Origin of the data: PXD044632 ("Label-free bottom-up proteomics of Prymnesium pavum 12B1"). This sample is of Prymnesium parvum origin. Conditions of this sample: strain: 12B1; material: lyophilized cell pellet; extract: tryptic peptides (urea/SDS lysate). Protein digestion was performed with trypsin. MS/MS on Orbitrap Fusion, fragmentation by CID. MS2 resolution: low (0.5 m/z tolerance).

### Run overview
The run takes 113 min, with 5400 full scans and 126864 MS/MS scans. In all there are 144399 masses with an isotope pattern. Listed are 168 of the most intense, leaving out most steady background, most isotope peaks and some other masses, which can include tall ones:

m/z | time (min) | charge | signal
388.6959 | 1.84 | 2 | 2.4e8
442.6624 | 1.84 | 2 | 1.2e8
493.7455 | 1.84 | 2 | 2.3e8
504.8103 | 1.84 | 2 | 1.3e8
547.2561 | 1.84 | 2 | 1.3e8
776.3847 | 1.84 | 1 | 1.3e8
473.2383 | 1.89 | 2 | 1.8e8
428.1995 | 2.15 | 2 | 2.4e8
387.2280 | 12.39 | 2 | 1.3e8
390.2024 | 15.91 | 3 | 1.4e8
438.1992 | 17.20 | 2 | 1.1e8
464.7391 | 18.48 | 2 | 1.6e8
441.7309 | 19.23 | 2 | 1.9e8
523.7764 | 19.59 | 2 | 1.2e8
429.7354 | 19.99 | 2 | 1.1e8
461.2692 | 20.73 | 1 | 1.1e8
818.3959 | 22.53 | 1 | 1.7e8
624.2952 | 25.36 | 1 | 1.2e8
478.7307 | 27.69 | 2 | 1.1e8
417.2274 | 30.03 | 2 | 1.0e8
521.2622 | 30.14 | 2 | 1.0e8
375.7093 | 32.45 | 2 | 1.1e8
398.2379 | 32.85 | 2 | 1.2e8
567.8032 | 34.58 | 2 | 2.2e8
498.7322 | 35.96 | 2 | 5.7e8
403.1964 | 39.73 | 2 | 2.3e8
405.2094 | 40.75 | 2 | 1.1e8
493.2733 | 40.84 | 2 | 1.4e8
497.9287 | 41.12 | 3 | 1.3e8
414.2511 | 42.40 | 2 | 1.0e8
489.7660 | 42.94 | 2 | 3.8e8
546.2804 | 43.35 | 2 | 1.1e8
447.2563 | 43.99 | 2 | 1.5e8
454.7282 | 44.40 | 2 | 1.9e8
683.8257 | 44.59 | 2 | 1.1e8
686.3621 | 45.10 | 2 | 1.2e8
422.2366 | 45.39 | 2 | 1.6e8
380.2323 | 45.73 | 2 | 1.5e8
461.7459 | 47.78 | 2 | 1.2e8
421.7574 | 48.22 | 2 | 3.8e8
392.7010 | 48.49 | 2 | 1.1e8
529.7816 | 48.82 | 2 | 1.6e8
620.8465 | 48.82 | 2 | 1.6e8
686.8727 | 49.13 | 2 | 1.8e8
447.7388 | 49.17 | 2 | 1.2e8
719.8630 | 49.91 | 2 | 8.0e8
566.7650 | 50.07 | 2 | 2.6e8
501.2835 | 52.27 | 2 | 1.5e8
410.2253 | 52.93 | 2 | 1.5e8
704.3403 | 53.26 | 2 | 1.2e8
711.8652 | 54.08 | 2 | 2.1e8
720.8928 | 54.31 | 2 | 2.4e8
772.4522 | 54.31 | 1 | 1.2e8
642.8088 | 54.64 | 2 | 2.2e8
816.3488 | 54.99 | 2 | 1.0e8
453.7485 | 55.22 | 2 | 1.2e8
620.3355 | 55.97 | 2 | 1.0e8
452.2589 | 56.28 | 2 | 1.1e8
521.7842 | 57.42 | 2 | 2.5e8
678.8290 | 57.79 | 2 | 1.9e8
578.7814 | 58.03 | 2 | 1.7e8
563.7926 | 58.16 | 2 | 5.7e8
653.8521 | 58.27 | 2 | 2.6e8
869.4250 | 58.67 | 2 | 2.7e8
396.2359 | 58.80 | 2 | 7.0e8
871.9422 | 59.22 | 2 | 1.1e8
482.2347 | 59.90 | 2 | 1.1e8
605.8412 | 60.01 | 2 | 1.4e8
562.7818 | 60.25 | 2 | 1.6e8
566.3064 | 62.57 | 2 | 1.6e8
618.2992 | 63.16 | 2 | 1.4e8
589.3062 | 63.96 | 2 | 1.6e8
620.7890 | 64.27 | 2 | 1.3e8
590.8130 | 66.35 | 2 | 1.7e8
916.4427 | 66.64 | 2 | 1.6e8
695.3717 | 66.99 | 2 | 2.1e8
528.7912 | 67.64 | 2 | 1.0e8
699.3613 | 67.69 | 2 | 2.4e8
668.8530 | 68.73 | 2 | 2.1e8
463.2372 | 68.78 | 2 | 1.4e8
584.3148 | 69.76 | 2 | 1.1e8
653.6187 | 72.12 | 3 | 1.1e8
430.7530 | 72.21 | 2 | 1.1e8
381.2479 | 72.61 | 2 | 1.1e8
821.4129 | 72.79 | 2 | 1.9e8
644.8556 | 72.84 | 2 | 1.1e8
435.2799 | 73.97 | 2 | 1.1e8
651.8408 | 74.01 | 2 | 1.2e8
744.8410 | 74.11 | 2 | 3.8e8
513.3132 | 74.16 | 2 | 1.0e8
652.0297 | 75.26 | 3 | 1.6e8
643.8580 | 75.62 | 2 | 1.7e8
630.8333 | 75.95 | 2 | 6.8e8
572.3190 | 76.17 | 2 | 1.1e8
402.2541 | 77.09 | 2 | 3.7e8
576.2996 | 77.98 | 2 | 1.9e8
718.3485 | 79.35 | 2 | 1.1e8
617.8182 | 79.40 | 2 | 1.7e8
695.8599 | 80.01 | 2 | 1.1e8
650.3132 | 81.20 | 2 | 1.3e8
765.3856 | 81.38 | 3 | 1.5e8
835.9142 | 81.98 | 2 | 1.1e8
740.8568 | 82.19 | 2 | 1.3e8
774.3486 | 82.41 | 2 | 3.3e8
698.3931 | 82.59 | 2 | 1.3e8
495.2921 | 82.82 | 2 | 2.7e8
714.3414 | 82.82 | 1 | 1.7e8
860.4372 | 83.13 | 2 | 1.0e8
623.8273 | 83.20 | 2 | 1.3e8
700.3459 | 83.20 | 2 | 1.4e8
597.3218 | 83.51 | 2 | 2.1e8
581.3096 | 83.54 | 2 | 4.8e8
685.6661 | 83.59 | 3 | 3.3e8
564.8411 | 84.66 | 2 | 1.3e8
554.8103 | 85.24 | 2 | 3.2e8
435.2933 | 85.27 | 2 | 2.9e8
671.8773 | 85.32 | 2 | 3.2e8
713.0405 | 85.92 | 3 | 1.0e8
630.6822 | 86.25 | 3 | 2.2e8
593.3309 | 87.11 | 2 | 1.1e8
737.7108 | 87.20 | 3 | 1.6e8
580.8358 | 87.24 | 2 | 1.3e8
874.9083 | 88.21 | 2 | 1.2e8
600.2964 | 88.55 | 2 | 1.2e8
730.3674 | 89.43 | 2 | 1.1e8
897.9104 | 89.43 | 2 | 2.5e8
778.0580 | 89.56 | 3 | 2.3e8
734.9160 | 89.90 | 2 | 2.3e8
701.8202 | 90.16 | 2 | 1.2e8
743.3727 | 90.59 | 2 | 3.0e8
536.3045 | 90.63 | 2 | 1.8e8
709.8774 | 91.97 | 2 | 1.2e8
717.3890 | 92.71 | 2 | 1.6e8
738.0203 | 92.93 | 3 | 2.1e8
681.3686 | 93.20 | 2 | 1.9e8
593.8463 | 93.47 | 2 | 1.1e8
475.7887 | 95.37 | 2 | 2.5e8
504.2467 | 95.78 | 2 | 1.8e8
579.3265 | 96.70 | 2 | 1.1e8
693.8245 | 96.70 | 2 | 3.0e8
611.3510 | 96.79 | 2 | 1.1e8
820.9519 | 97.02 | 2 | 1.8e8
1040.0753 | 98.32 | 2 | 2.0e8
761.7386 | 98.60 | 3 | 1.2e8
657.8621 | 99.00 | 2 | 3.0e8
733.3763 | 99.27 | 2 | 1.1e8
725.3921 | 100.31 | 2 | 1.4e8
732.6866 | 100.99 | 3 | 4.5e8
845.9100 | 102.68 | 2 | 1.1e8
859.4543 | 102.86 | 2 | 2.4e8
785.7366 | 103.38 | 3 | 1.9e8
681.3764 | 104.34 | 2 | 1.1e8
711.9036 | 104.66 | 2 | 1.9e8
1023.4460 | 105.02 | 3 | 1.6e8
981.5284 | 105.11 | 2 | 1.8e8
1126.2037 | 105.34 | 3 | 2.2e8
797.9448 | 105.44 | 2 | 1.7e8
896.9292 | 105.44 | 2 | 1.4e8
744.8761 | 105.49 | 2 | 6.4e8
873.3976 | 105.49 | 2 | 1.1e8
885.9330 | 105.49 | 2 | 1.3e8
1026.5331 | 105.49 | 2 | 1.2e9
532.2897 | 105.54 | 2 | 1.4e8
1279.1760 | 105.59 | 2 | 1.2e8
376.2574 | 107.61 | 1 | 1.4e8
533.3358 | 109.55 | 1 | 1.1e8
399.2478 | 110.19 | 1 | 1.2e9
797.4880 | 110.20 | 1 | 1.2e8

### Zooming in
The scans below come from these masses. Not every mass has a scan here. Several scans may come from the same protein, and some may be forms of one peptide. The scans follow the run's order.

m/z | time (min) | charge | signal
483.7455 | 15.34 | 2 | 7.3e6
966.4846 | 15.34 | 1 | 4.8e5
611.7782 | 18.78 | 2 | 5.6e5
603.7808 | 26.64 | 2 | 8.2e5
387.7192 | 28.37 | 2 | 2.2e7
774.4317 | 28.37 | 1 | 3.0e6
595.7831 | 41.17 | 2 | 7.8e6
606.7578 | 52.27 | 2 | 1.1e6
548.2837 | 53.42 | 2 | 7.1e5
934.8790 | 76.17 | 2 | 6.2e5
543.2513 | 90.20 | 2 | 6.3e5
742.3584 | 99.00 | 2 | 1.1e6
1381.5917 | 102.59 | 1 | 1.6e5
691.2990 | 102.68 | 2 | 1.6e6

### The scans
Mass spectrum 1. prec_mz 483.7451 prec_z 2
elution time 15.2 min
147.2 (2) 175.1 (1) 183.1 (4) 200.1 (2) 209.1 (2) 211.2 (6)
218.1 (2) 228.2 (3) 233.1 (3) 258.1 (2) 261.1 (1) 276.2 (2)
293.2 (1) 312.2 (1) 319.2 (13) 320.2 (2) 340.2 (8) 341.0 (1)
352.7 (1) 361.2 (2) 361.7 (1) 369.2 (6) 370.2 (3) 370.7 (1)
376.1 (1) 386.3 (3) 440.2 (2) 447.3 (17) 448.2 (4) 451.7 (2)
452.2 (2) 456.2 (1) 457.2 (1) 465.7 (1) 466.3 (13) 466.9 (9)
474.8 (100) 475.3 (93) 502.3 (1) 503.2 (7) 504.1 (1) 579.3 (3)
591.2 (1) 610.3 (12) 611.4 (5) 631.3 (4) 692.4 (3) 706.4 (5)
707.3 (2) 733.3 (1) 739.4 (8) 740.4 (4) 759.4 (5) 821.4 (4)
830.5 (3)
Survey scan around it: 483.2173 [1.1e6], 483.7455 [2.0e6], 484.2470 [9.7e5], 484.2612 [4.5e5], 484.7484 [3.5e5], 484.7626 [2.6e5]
Proposed sequence: QVEYQTAK (almost certain, 99%)
Assigned peaks:
| m/z | ion |
|---|---|
| 474.8 | p-H2O^2 |
| 447.3 | y4 |
| 319.2 | y3 |
| 610.3 | y5 |
| 739.4 | y6 |
| 340.2 | b3-NH3 |
| 503.2 | b4-NH3 |
| 211.2 | b2-NH3 |
| 611.4 | y5 iso1 |
| 448.2 | y4 iso1 |
| 740.4 | y6 iso1 |
| 821.4 | y7-NH3 |
| 631.3 | b5-NH3 |
| 228.2 | b2 |
| 504.1 | b4-NH3 iso1 |

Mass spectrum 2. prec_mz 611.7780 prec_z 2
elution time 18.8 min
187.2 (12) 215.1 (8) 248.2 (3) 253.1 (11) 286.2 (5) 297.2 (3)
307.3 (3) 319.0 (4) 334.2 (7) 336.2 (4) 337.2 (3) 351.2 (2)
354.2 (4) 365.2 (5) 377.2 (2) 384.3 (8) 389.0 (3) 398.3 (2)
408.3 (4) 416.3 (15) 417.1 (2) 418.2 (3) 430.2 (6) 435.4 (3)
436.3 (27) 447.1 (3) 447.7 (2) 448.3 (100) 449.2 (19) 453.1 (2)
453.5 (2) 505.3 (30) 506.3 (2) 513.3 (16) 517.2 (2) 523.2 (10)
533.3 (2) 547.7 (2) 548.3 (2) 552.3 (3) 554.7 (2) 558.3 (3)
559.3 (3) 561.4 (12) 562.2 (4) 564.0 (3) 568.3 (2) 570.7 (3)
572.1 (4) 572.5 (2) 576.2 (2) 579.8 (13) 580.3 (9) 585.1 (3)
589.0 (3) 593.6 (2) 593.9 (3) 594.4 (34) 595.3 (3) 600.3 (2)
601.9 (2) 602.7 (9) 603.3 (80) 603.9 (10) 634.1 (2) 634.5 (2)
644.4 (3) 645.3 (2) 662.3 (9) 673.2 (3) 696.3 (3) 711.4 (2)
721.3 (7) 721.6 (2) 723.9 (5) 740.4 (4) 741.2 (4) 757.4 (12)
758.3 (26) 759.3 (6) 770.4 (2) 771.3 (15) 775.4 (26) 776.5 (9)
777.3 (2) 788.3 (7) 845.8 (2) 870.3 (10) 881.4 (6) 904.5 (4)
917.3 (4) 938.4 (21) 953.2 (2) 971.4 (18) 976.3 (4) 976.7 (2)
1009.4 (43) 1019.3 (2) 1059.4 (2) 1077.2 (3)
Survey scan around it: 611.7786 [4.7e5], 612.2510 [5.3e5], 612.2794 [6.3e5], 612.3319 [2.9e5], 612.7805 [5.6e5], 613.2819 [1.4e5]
Proposed sequence: M[Oxidation]GNQNTLPM[Oxidation]GK (almost certain, 99%)
Assigned peaks:
| m/z | ion |
|---|---|
| 448.3 | y4 |
| 775.4 | b7 |
| 449.2 | y4 iso1 |
| 561.4 | y5 |
| 187.2 | y2-NH3 or b2-H2O |
| 757.4 | b7-H2O |
| 776.5 | y7 |
| 602.7 | p-H2O^2 |
| 662.3 | b6 |
| 334.2 | y3-NH3 |
| 904.5 | y8 |
| 562.2 | y5 iso1 |
| 447.1 | b4 |
| 351.2 | y3 |
| 1059.4 | b10-NH3 |

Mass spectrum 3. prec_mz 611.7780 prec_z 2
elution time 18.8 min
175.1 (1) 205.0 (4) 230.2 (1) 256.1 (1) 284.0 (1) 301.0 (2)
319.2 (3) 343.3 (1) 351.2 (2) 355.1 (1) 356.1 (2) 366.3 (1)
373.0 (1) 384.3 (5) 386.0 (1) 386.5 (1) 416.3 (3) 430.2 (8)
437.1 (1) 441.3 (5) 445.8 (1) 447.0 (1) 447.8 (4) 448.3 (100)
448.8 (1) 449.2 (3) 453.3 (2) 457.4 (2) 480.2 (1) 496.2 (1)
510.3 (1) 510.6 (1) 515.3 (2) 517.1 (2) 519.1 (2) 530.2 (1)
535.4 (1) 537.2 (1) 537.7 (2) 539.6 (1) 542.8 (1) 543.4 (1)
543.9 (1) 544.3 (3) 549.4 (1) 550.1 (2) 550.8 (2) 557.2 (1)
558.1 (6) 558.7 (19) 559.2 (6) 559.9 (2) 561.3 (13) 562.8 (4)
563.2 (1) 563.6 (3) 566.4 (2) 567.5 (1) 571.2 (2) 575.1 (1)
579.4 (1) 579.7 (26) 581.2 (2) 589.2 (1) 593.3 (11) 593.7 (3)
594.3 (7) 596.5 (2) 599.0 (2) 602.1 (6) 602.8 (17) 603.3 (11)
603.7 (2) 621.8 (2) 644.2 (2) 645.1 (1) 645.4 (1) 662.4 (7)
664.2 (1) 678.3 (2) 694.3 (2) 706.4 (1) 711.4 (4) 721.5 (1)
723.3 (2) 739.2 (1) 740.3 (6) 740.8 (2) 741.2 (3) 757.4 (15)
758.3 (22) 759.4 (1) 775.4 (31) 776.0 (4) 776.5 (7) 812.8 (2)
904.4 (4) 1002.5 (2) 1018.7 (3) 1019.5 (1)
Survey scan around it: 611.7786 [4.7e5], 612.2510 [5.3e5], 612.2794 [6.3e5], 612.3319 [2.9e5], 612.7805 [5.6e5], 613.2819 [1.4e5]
The same precursor as scan 2 and at about the same time. Shared peaks include scan 2's b7, y3, y4 and y8.
Proposed sequence: M[Oxidation]GNQNTLPM[Oxidation]GK (almost certain, 99%)
Assigned peaks:
| m/z | ion |
|---|---|
| 448.3 | y4 |
| 775.4 | b7 |
| 758.3 | b7-NH3 or y7-H2O |
| 602.8 | p-H2O^2 |
| 757.4 | b7-H2O |
| 561.3 | b5 or y5 |
| 904.4 | y8 |
| 205.0 | b2 |
| 319.2 | b3 |
| 1018.7 | y9 |
| 351.2 | y3 |

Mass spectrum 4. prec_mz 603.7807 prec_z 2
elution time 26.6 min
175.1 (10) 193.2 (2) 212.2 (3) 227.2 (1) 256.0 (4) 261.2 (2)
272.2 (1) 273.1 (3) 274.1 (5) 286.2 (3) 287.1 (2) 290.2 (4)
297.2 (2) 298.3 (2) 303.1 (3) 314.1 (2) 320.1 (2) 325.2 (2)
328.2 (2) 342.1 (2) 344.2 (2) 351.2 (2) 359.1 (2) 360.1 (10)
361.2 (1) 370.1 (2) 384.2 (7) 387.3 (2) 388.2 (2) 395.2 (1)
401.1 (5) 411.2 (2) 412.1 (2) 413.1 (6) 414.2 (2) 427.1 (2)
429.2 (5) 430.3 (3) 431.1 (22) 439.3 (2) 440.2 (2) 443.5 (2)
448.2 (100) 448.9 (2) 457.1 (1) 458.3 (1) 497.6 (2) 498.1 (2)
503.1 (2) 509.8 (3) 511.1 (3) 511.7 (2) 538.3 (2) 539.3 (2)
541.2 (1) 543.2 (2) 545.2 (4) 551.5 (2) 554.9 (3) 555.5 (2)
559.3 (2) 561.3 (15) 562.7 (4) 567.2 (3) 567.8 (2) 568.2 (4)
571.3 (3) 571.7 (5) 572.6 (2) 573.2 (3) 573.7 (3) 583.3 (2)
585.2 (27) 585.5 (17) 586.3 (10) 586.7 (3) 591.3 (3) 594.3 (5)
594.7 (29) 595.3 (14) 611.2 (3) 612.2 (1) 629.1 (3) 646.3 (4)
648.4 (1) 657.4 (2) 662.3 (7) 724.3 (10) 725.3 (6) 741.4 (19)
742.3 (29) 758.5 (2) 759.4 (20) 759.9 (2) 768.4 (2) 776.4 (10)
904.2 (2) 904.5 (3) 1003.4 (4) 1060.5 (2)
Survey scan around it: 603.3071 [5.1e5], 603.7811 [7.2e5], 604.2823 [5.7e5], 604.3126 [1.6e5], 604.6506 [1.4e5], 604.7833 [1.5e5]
Compared with scan 2, this peptide measures about 15.99 Da lighter. Recurring here: scan 2's y4, y5, y7 and y8. Shifted by that mass: scan 2's b4 to 431.1, b6 to 646.3.
Proposed sequence: MGNQNTLPM[Oxidation]GK (almost certain, 99%)
Assigned peaks:
| m/z | ion |
|---|---|
| 448.2 | y4 |
| 742.3 | b7-NH3 |
| 594.7 | p-H2O^2 |
| 431.1 | b4 |
| 759.4 | b7 or y7-NH3 |
| 741.4 | b7-H2O |
| 561.3 | y5 |
| 776.4 | y7 |
| 662.3 | y6 |
| 413.1 | b4-H2O |
| 646.3 | b6 |
| 545.2 | b5 |
| 1003.4 | b9 |
| 904.5 | y8 |
| 303.1 | b3 |
| 509.8 | y9^2 |
| 286.2 | b3-NH3 |
| 538.3 | y10^2 |

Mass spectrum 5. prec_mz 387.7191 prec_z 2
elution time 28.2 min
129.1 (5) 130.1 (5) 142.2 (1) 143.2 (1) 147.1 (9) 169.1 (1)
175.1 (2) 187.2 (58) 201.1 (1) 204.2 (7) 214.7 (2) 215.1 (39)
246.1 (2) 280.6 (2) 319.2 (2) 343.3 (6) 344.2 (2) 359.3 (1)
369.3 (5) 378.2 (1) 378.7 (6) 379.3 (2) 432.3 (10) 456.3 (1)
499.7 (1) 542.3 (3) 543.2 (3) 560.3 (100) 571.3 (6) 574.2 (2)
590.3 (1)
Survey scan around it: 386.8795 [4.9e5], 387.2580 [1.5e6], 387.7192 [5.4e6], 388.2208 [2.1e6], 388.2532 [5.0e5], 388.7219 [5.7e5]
Proposed sequence: TIQLDGK (almost certain, 99%)
Assigned peaks:
| m/z | ion |
|---|---|
| 560.3 | y5 |
| 187.2 | a2 |
| 215.1 | b2 |
| 432.3 | y4 |
| 147.1 | y1 |
| 204.2 | y2 |
| 343.3 | b3 |
| 378.7 | p-H2O^2 |
| 571.3 | b5 |
| 129.1 | y1-H2O |
| 542.3 | y5-H2O |
| 319.2 | y3 |
| 456.3 | b4 |

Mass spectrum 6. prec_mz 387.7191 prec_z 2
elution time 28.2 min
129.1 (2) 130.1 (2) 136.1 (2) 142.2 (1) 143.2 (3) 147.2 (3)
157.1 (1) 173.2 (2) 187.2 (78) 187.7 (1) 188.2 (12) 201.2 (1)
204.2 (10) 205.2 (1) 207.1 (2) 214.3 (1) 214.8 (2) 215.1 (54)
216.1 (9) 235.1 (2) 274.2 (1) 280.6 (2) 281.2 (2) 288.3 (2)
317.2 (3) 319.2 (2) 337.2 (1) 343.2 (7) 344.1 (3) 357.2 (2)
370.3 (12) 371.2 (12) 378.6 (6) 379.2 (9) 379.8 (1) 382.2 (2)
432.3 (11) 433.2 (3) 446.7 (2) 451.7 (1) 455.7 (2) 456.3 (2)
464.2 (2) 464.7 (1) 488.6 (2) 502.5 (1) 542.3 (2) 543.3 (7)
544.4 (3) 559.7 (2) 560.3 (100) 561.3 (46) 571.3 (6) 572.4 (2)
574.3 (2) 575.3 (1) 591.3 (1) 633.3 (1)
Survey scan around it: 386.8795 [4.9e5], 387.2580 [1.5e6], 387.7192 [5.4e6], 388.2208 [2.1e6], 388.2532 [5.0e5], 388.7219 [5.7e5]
Same precursor as scan 5 and at about the same time. Recurring here: that scan's b3, b4, b5, y1, y2, y3, y4 and y5.
Proposed sequence: TIQLDGK (almost certain, 99%)
Assigned peaks:
| m/z | ion |
|---|---|
| 560.3 | y5 |
| 187.2 | a2 |
| 215.1 | b2 |
| 561.3 | y5 iso1 |
| 432.3 | y4 |
| 204.2 | y2 |
| 343.2 | b3 |
| 571.3 | b5 |
| 147.2 | y1 |
| 433.2 | y4 iso1 |
| 319.2 | y3 |
| 129.1 | y1-H2O |
| 456.3 | b4 |
| 572.4 | b5 iso1 |

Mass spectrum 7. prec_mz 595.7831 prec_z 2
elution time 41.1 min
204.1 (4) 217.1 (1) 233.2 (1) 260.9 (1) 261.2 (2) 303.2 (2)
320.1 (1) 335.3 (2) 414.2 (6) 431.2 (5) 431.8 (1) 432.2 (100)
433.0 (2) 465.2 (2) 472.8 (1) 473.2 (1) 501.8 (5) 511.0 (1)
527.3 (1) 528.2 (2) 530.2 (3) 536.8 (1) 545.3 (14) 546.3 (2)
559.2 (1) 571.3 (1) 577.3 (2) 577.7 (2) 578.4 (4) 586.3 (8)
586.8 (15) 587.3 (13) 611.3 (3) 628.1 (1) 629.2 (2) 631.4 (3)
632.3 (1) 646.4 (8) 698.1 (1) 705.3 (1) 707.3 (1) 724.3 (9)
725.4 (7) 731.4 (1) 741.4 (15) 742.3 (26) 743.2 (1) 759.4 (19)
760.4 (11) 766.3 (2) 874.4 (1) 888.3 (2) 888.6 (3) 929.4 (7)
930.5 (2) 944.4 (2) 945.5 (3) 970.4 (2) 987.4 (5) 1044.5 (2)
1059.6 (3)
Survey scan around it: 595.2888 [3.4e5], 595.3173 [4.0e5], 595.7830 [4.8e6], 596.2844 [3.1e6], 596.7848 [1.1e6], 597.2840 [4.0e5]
Against scan 4, the neutral mass is about 16.00 Da lighter. Recurring here: scan 4's b4. Shifted by that mass: that scan's b9 to 987.4, y4 to 432.2, y5 to 545.3, y7 to 760.4, y8 to 888.6.
Proposed sequence: MGNQNTLPMGK (almost certain, 99%)
Assigned peaks:
| m/z | ion |
|---|---|
| 432.2 | y4 |
| 742.3 | b7-NH3 |
| 759.4 | b7 |
| 586.8 | p-H2O^2 |
| 741.4 | b7-H2O |
| 545.3 | y5 |
| 760.4 | y7 |
| 987.4 | b9 |
| 431.2 | b4 |
| 501.8 | y9^2 |
| 204.1 | y2 |
| 1059.6 | y10 |
| 888.6 | y8 |
| 629.2 | b6-NH3 |
| 546.3 | y5 iso1 |
| 743.2 | b7-NH3 iso1 |

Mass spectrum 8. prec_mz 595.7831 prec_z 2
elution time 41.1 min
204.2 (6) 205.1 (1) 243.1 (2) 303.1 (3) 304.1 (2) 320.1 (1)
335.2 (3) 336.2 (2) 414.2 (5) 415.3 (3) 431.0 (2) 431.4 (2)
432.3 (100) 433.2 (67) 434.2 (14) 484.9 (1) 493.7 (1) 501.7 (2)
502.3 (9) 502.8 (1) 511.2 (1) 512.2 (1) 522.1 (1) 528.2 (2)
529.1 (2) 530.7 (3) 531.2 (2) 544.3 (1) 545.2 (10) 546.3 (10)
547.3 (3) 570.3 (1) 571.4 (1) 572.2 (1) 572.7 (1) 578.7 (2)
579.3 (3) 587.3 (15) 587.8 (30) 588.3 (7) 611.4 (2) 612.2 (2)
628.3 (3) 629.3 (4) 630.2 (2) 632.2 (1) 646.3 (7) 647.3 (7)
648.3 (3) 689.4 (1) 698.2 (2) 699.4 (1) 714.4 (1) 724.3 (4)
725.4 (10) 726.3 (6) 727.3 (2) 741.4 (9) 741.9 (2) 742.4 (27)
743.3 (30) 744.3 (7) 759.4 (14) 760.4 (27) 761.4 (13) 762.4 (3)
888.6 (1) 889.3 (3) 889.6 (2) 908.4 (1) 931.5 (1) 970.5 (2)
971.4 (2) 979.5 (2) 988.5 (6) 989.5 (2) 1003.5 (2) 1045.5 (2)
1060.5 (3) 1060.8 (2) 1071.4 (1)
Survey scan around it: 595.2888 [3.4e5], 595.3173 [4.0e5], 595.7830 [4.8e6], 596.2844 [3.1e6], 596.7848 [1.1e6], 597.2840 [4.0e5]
The same precursor as scan 7 and at about the same time. Shared peaks include scan 7's b4, b7, y2, y4 and y7.
Proposed sequence: MGNQNTLPMGK (almost certain, 99%)
Assigned peaks:
| m/z | ion |
|---|---|
| 432.3 | y4 |
| 743.3 | y7-NH3 |
| 742.4 | y7-H2O or b7-NH3 |
| 760.4 | y7 |
| 759.4 | b7 |
| 761.4 | y7 iso1 |
| 545.2 | b5 or y5 |
| 741.4 | b7-H2O |
| 646.3 | b6 |
| 744.3 | y7-NH3 iso1 |
| 204.2 | y2 |
| 335.2 | y3 |
| 303.1 | b3 |
| 431.0 | b4 |

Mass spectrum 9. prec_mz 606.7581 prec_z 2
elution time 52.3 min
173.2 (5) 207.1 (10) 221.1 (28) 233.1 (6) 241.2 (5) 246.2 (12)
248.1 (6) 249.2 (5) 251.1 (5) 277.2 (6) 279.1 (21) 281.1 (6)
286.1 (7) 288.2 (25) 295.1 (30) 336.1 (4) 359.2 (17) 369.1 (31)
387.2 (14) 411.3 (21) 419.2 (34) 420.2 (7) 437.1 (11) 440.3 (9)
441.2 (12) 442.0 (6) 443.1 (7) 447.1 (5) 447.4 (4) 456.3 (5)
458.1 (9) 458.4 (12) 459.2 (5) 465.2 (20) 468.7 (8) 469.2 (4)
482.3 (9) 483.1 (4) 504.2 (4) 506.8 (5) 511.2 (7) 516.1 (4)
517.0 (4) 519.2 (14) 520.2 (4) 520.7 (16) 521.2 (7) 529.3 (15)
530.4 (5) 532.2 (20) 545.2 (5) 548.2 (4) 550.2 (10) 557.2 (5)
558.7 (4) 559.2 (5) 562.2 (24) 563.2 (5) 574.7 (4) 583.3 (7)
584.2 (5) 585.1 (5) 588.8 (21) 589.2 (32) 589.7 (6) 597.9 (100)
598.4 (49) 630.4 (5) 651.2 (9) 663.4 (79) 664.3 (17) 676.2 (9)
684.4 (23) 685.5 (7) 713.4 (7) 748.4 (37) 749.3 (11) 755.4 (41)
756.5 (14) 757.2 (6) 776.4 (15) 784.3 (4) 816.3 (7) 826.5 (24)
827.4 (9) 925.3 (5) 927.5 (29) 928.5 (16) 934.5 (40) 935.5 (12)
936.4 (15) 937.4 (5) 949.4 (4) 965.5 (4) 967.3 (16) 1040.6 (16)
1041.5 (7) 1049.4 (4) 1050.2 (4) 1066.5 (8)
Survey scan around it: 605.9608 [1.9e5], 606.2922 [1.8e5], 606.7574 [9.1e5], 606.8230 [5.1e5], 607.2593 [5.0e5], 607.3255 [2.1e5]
Proposed sequence: YDGEWSNDVK (almost certain, 99%)
Assigned peaks:
| m/z | ion |
|---|---|
| 597.9 | p-H2O^2 |
| 934.5 | y8 |
| 748.4 | y6 |
| 562.2 | y5 |
| 279.1 | b2 |
| 465.2 | b4 |
| 967.3 | b8 |
| 935.5 | y8 iso1 |
| 246.2 | y2 |
| 749.3 | y6 iso1 |
| 437.1 | a4 |
| 651.2 | b5 |
| 1066.5 | b9 |
| 545.2 | y5-NH3 |
| 563.2 | y5 iso1 |
| 251.1 | a2 |
| 447.1 | b4-H2O |
| 949.4 | b8-H2O |
| 336.1 | b3 |

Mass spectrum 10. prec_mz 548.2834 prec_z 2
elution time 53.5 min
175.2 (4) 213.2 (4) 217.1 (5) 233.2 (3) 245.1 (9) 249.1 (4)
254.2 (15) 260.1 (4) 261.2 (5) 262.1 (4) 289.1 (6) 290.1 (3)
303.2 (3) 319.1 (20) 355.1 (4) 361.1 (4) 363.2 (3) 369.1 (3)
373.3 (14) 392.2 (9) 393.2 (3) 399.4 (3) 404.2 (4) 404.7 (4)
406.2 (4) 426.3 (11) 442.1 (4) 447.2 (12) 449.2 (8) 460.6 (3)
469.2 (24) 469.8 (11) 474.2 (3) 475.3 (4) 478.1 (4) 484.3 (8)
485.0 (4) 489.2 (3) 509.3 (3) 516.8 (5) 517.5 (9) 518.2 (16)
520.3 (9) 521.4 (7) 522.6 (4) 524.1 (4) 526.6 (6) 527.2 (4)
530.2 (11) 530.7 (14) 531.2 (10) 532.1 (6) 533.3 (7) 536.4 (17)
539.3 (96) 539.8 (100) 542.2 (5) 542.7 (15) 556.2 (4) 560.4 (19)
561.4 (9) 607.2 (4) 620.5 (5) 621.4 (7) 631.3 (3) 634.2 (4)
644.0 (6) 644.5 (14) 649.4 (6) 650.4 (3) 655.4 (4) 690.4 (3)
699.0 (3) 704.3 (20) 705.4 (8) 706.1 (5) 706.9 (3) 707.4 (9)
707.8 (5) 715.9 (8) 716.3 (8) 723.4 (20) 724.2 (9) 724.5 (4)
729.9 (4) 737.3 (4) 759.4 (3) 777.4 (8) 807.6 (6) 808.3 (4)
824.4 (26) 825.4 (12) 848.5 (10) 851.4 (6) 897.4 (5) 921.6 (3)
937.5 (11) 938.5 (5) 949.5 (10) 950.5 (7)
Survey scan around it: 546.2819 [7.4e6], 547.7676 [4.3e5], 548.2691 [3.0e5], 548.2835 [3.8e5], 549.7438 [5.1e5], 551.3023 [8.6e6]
Proposed sequence: GTLTYLQGDK (almost certain, 99%)
Assigned peaks:
| m/z | ion |
|---|---|
| 539.3 | p-H2O^2 |
| 824.4 | y7 |
| 469.2 | y8^2 |
| 723.4 | y6 |
| 319.1 | y3 |
| 560.4 | y5 |
| 536.4 | b5 |
| 518.2 | b5-H2O |
| 254.2 | b3-H2O |
| 373.3 | b4 |
| 447.2 | y4 |
| 825.4 | y7 iso1 |
| 937.5 | y8 |
| 949.5 | b9 |
| 245.1 | y2-NH3 |
| 561.4 | y5 iso1 |
| 777.4 | b7 |
| 950.5 | b9 iso1 |
| 649.4 | b6 |
| 938.5 | y8 iso1 |
| 759.4 | b7-H2O |
| 650.4 | b6 iso1 |

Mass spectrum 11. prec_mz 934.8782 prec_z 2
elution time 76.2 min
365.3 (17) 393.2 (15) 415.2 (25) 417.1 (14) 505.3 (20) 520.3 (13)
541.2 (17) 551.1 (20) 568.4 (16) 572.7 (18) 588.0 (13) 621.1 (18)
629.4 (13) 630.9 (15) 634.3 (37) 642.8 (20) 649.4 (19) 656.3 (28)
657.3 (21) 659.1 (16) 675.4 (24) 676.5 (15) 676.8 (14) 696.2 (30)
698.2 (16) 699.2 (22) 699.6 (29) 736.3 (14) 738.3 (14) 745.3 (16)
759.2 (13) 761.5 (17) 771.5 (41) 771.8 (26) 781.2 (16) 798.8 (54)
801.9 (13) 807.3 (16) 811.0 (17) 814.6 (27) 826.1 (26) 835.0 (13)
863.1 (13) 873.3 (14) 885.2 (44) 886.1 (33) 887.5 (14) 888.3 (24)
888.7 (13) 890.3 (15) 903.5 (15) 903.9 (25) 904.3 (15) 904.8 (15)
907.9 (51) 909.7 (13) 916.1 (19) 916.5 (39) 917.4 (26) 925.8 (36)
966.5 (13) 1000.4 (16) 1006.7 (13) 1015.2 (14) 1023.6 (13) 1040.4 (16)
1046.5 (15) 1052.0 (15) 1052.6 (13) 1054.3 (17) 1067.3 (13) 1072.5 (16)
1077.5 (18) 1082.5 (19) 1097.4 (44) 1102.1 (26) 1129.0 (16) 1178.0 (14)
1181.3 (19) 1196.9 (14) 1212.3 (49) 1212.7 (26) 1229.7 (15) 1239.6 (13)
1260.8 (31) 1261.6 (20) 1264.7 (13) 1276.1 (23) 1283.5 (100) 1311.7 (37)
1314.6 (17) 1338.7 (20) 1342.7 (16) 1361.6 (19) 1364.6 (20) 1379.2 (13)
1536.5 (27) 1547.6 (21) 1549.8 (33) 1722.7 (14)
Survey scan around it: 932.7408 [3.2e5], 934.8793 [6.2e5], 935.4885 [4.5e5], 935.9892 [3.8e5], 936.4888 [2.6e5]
Proposed sequence: GTYTYADGDQYEGDWK (almost certain, 99%)
Assigned peaks:
| m/z | ion |
|---|---|
| 1283.5 | y11 |
| 1212.3 | y10 |
| 1097.4 | y9 |
| 634.3 | y5 |
| 925.8 | p-H2O^2 |
| 1536.5 | b14 |
| 1547.6 | y13 |
| 1364.6 | b12 |
| 505.3 | y4 |
| 1054.3 | b10-H2O |
| 568.4 | b5-H2O |
| 1040.4 | y8 |
| 1072.5 | b10 |
| 1722.7 | b15 |

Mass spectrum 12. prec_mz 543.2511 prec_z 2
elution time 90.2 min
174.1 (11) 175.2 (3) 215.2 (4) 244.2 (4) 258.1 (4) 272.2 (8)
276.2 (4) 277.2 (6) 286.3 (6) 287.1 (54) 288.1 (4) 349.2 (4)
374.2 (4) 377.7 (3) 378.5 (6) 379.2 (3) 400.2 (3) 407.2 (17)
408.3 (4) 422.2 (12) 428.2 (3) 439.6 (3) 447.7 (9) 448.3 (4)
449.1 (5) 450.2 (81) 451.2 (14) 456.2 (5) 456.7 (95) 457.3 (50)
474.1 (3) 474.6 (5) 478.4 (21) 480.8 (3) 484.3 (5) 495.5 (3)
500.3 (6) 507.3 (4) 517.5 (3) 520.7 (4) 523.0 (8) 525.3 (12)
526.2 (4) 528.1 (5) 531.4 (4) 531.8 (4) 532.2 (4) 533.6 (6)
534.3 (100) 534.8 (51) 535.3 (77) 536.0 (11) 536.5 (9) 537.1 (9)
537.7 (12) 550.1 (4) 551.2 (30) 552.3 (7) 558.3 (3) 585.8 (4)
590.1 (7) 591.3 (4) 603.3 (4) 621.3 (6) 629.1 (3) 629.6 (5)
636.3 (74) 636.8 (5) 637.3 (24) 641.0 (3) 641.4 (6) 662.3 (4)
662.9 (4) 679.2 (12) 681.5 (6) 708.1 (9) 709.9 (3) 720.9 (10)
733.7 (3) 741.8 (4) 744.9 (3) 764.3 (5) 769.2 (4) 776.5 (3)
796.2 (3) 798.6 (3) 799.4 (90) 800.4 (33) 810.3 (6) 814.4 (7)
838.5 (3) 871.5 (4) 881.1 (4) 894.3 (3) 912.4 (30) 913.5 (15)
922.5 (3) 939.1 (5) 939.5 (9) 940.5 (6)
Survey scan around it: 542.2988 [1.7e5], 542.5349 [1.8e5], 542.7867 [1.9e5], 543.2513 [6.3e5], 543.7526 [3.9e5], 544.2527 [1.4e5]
Proposed sequence: [Acetyl]-MLYTGAMEK (almost certain, 99%)
Assigned peaks:
| m/z | ion |
|---|---|
| 534.3 | p-H2O^2 |
| 456.7 | y8^2 |
| 799.4 | y7 |
| 450.2 | b3 |
| 535.3 | y5 |
| 636.3 | y6 |
| 287.1 | b2 |
| 800.4 | y7 iso1 |
| 912.4 | y8 |
| 551.2 | b4 |
| 478.4 | y4 |
| 407.2 | y3 |
| 913.5 | y8 iso1 |
| 451.2 | b3 iso1 |
| 422.2 | a3 |
| 679.2 | b6 |
| 174.1 | b1 |
| 447.7 | y8-H2O^2 |
| 939.5 | b8 |
| 552.3 | b4 iso1 |
| 810.3 | b7 |
| 940.5 | b8 iso1 |
| 408.3 | y3 iso1 |
| 276.2 | y2 |

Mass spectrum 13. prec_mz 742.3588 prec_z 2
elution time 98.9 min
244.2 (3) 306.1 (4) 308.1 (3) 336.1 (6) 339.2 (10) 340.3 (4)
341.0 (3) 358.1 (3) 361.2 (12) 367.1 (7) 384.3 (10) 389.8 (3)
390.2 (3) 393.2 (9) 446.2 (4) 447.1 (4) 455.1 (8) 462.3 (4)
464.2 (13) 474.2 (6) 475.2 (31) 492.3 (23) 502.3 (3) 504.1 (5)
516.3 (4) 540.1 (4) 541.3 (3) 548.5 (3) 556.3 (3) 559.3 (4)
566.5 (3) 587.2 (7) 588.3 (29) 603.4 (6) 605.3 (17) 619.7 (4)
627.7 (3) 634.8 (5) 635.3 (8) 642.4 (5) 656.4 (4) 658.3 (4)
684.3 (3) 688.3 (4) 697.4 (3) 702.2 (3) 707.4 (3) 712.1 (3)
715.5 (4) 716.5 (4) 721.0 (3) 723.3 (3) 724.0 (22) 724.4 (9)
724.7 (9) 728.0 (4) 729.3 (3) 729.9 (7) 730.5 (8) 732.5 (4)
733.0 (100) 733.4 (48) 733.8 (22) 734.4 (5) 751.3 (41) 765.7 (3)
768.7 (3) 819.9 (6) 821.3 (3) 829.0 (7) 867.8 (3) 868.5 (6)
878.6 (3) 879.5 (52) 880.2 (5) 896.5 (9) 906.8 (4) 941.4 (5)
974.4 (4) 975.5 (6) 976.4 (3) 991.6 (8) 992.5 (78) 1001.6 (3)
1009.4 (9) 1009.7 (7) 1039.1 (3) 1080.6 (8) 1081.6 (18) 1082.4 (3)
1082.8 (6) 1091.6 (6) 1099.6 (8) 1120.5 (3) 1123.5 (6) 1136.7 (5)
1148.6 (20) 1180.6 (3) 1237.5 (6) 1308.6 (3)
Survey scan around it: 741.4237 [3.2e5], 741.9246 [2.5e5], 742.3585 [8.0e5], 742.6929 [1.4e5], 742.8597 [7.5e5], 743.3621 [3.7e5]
Proposed sequence: DGYGVLQYINGER (almost certain, 99%)
Assigned peaks:
| m/z | ion |
|---|---|
| 733.0 | p-H2O^2 |
| 992.5 | y8 |
| 879.5 | y7 |
| 751.3 | y6 |
| 475.2 | y4 |
| 588.3 | y5 |
| 492.3 | b5 |
| 1148.6 | y10 |
| 605.3 | b6 |
| 464.2 | a5 |
| 361.2 | y3 |
| 393.2 | b4 |
| 896.5 | b8 |
| 1009.4 | b9 |
| 991.6 | b9-H2O |
| 587.2 | b6-H2O |
| 474.2 | b5-H2O |
| 1091.6 | y9 |
| 336.1 | b3 |
| 975.5 | y8-NH3 |
| 1123.5 | b10 |
| 976.4 | y8-NH3 iso1 |
| 1180.6 | b11 |
| 308.1 | a3 |

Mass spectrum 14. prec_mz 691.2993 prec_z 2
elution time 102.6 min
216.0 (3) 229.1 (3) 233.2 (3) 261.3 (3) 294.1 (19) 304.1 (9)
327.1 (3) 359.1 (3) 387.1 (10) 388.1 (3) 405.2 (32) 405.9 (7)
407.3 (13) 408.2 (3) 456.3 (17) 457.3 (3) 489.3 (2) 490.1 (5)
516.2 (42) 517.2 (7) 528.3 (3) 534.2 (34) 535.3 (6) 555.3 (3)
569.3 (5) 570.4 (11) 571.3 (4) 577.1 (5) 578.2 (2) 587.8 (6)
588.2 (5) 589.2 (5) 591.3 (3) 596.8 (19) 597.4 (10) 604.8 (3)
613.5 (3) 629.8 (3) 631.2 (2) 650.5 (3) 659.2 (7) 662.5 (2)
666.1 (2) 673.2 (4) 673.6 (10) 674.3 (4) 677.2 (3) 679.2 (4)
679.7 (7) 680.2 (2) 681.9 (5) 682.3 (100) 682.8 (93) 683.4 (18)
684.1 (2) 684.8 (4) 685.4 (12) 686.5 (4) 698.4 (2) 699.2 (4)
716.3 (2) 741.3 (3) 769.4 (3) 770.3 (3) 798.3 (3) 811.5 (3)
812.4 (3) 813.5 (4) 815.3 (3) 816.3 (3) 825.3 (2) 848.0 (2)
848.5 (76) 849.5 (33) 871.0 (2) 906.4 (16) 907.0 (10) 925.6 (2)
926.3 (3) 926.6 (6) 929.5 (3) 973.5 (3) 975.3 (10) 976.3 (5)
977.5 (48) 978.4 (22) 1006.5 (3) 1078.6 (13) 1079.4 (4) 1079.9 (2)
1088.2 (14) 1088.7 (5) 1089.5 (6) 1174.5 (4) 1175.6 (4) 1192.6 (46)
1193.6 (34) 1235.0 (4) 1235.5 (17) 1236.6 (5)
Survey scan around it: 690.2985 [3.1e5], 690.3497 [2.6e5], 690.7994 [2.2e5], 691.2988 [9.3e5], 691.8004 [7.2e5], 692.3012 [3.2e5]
Proposed sequence: [Acetyl]-M[Oxidation]NTEYDYLFK (almost certain, 99%)
Assigned peaks:
| m/z | ion |
|---|---|
| 682.3 | p-H2O^2 |
| 848.5 | y6 |
| 977.5 | y7 |
| 1192.6 | y9 |
| 516.2 | b4-H2O |
| 534.2 | b4 |
| 1193.6 | y9 iso1 |
| 849.5 | y6 iso1 |
| 405.2 | b3 |
| 978.4 | y7 iso1 |
| 294.1 | y2 |
| 596.8 | y9^2 |
| 1235.5 | b9 |
| 407.3 | y3 |
| 1078.6 | y8 |
| 685.4 | y5 |
| 570.4 | y4 |
| 975.3 | b7 |
| 387.1 | b3-H2O |
| 304.1 | b2 |
| 535.3 | b4 iso1 |
| 1236.6 | b9 iso1 |
| 976.3 | b7 iso1 |
| 571.3 | y4 iso1 |
| 1175.6 | y9-NH3 |
| 679.2 | b5-H2O |
| 686.5 | y5 iso1 |
| 408.2 | y3 iso1 |

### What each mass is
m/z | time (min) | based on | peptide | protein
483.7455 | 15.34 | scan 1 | QVEYQTAK | Uncharacterized protein (A0AB34JX60)
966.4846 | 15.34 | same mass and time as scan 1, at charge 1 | QVEYQTAK | Uncharacterized protein (A0AB34JX60)
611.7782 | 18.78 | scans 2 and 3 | M[Oxidation]GNQNTLPM[Oxidation]GK | Uncharacterized protein (A0AB34JX60)
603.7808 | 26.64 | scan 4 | MGNQNTLPM[Oxidation]GK | Uncharacterized protein (A0AB34JX60)
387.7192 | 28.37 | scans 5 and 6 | TIQLDGK | Uncharacterized protein (A0AB34JX60)
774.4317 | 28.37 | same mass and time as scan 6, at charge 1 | TIQLDGK | Uncharacterized protein (A0AB34JX60)
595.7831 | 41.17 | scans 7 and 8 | MGNQNTLPMGK | Uncharacterized protein (A0AB34JX60)
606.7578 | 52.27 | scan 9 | YDGEWSNDVK | Uncharacterized protein (A0AB34ICK9)
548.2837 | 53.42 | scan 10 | GTLTYLQGDK | Uncharacterized protein (A0AB34ICK9)
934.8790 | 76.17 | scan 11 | GTYTYADGDQYEGDWK | Uncharacterized protein (A0AB34ICK9)
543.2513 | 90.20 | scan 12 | [Acetyl]-MLYTGAMEK | Uncharacterized protein (A0AB34ICK9)
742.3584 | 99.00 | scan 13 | DGYGVLQYINGER | Uncharacterized protein (A0AB34ICK9)
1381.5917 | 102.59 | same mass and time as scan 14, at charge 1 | [Acetyl]-M[Oxidation]NTEYDYLFK | Uncharacterized protein (A0AB34JX60)
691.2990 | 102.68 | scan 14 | [Acetyl]-M[Oxidation]NTEYDYLFK | Uncharacterized protein (A0AB34JX60)

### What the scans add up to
- Scans 1, 2, 3, 4, 5, 6, 7, 8 and 14: 4 peptides of Uncharacterized protein (AB1Y20_015210, A0AB34JX60). These scans cover residues 1-10, 49-55, 130-137 and 181-191 of its 202 residues.
- Scans 9, 10, 11, 12 and 13: 5 peptides of Uncharacterized protein (AB1Y20_017240, A0AB34ICK9). These scans cover residues 1-9, 108-123, 192-214 and 228-237 of its 358 residues.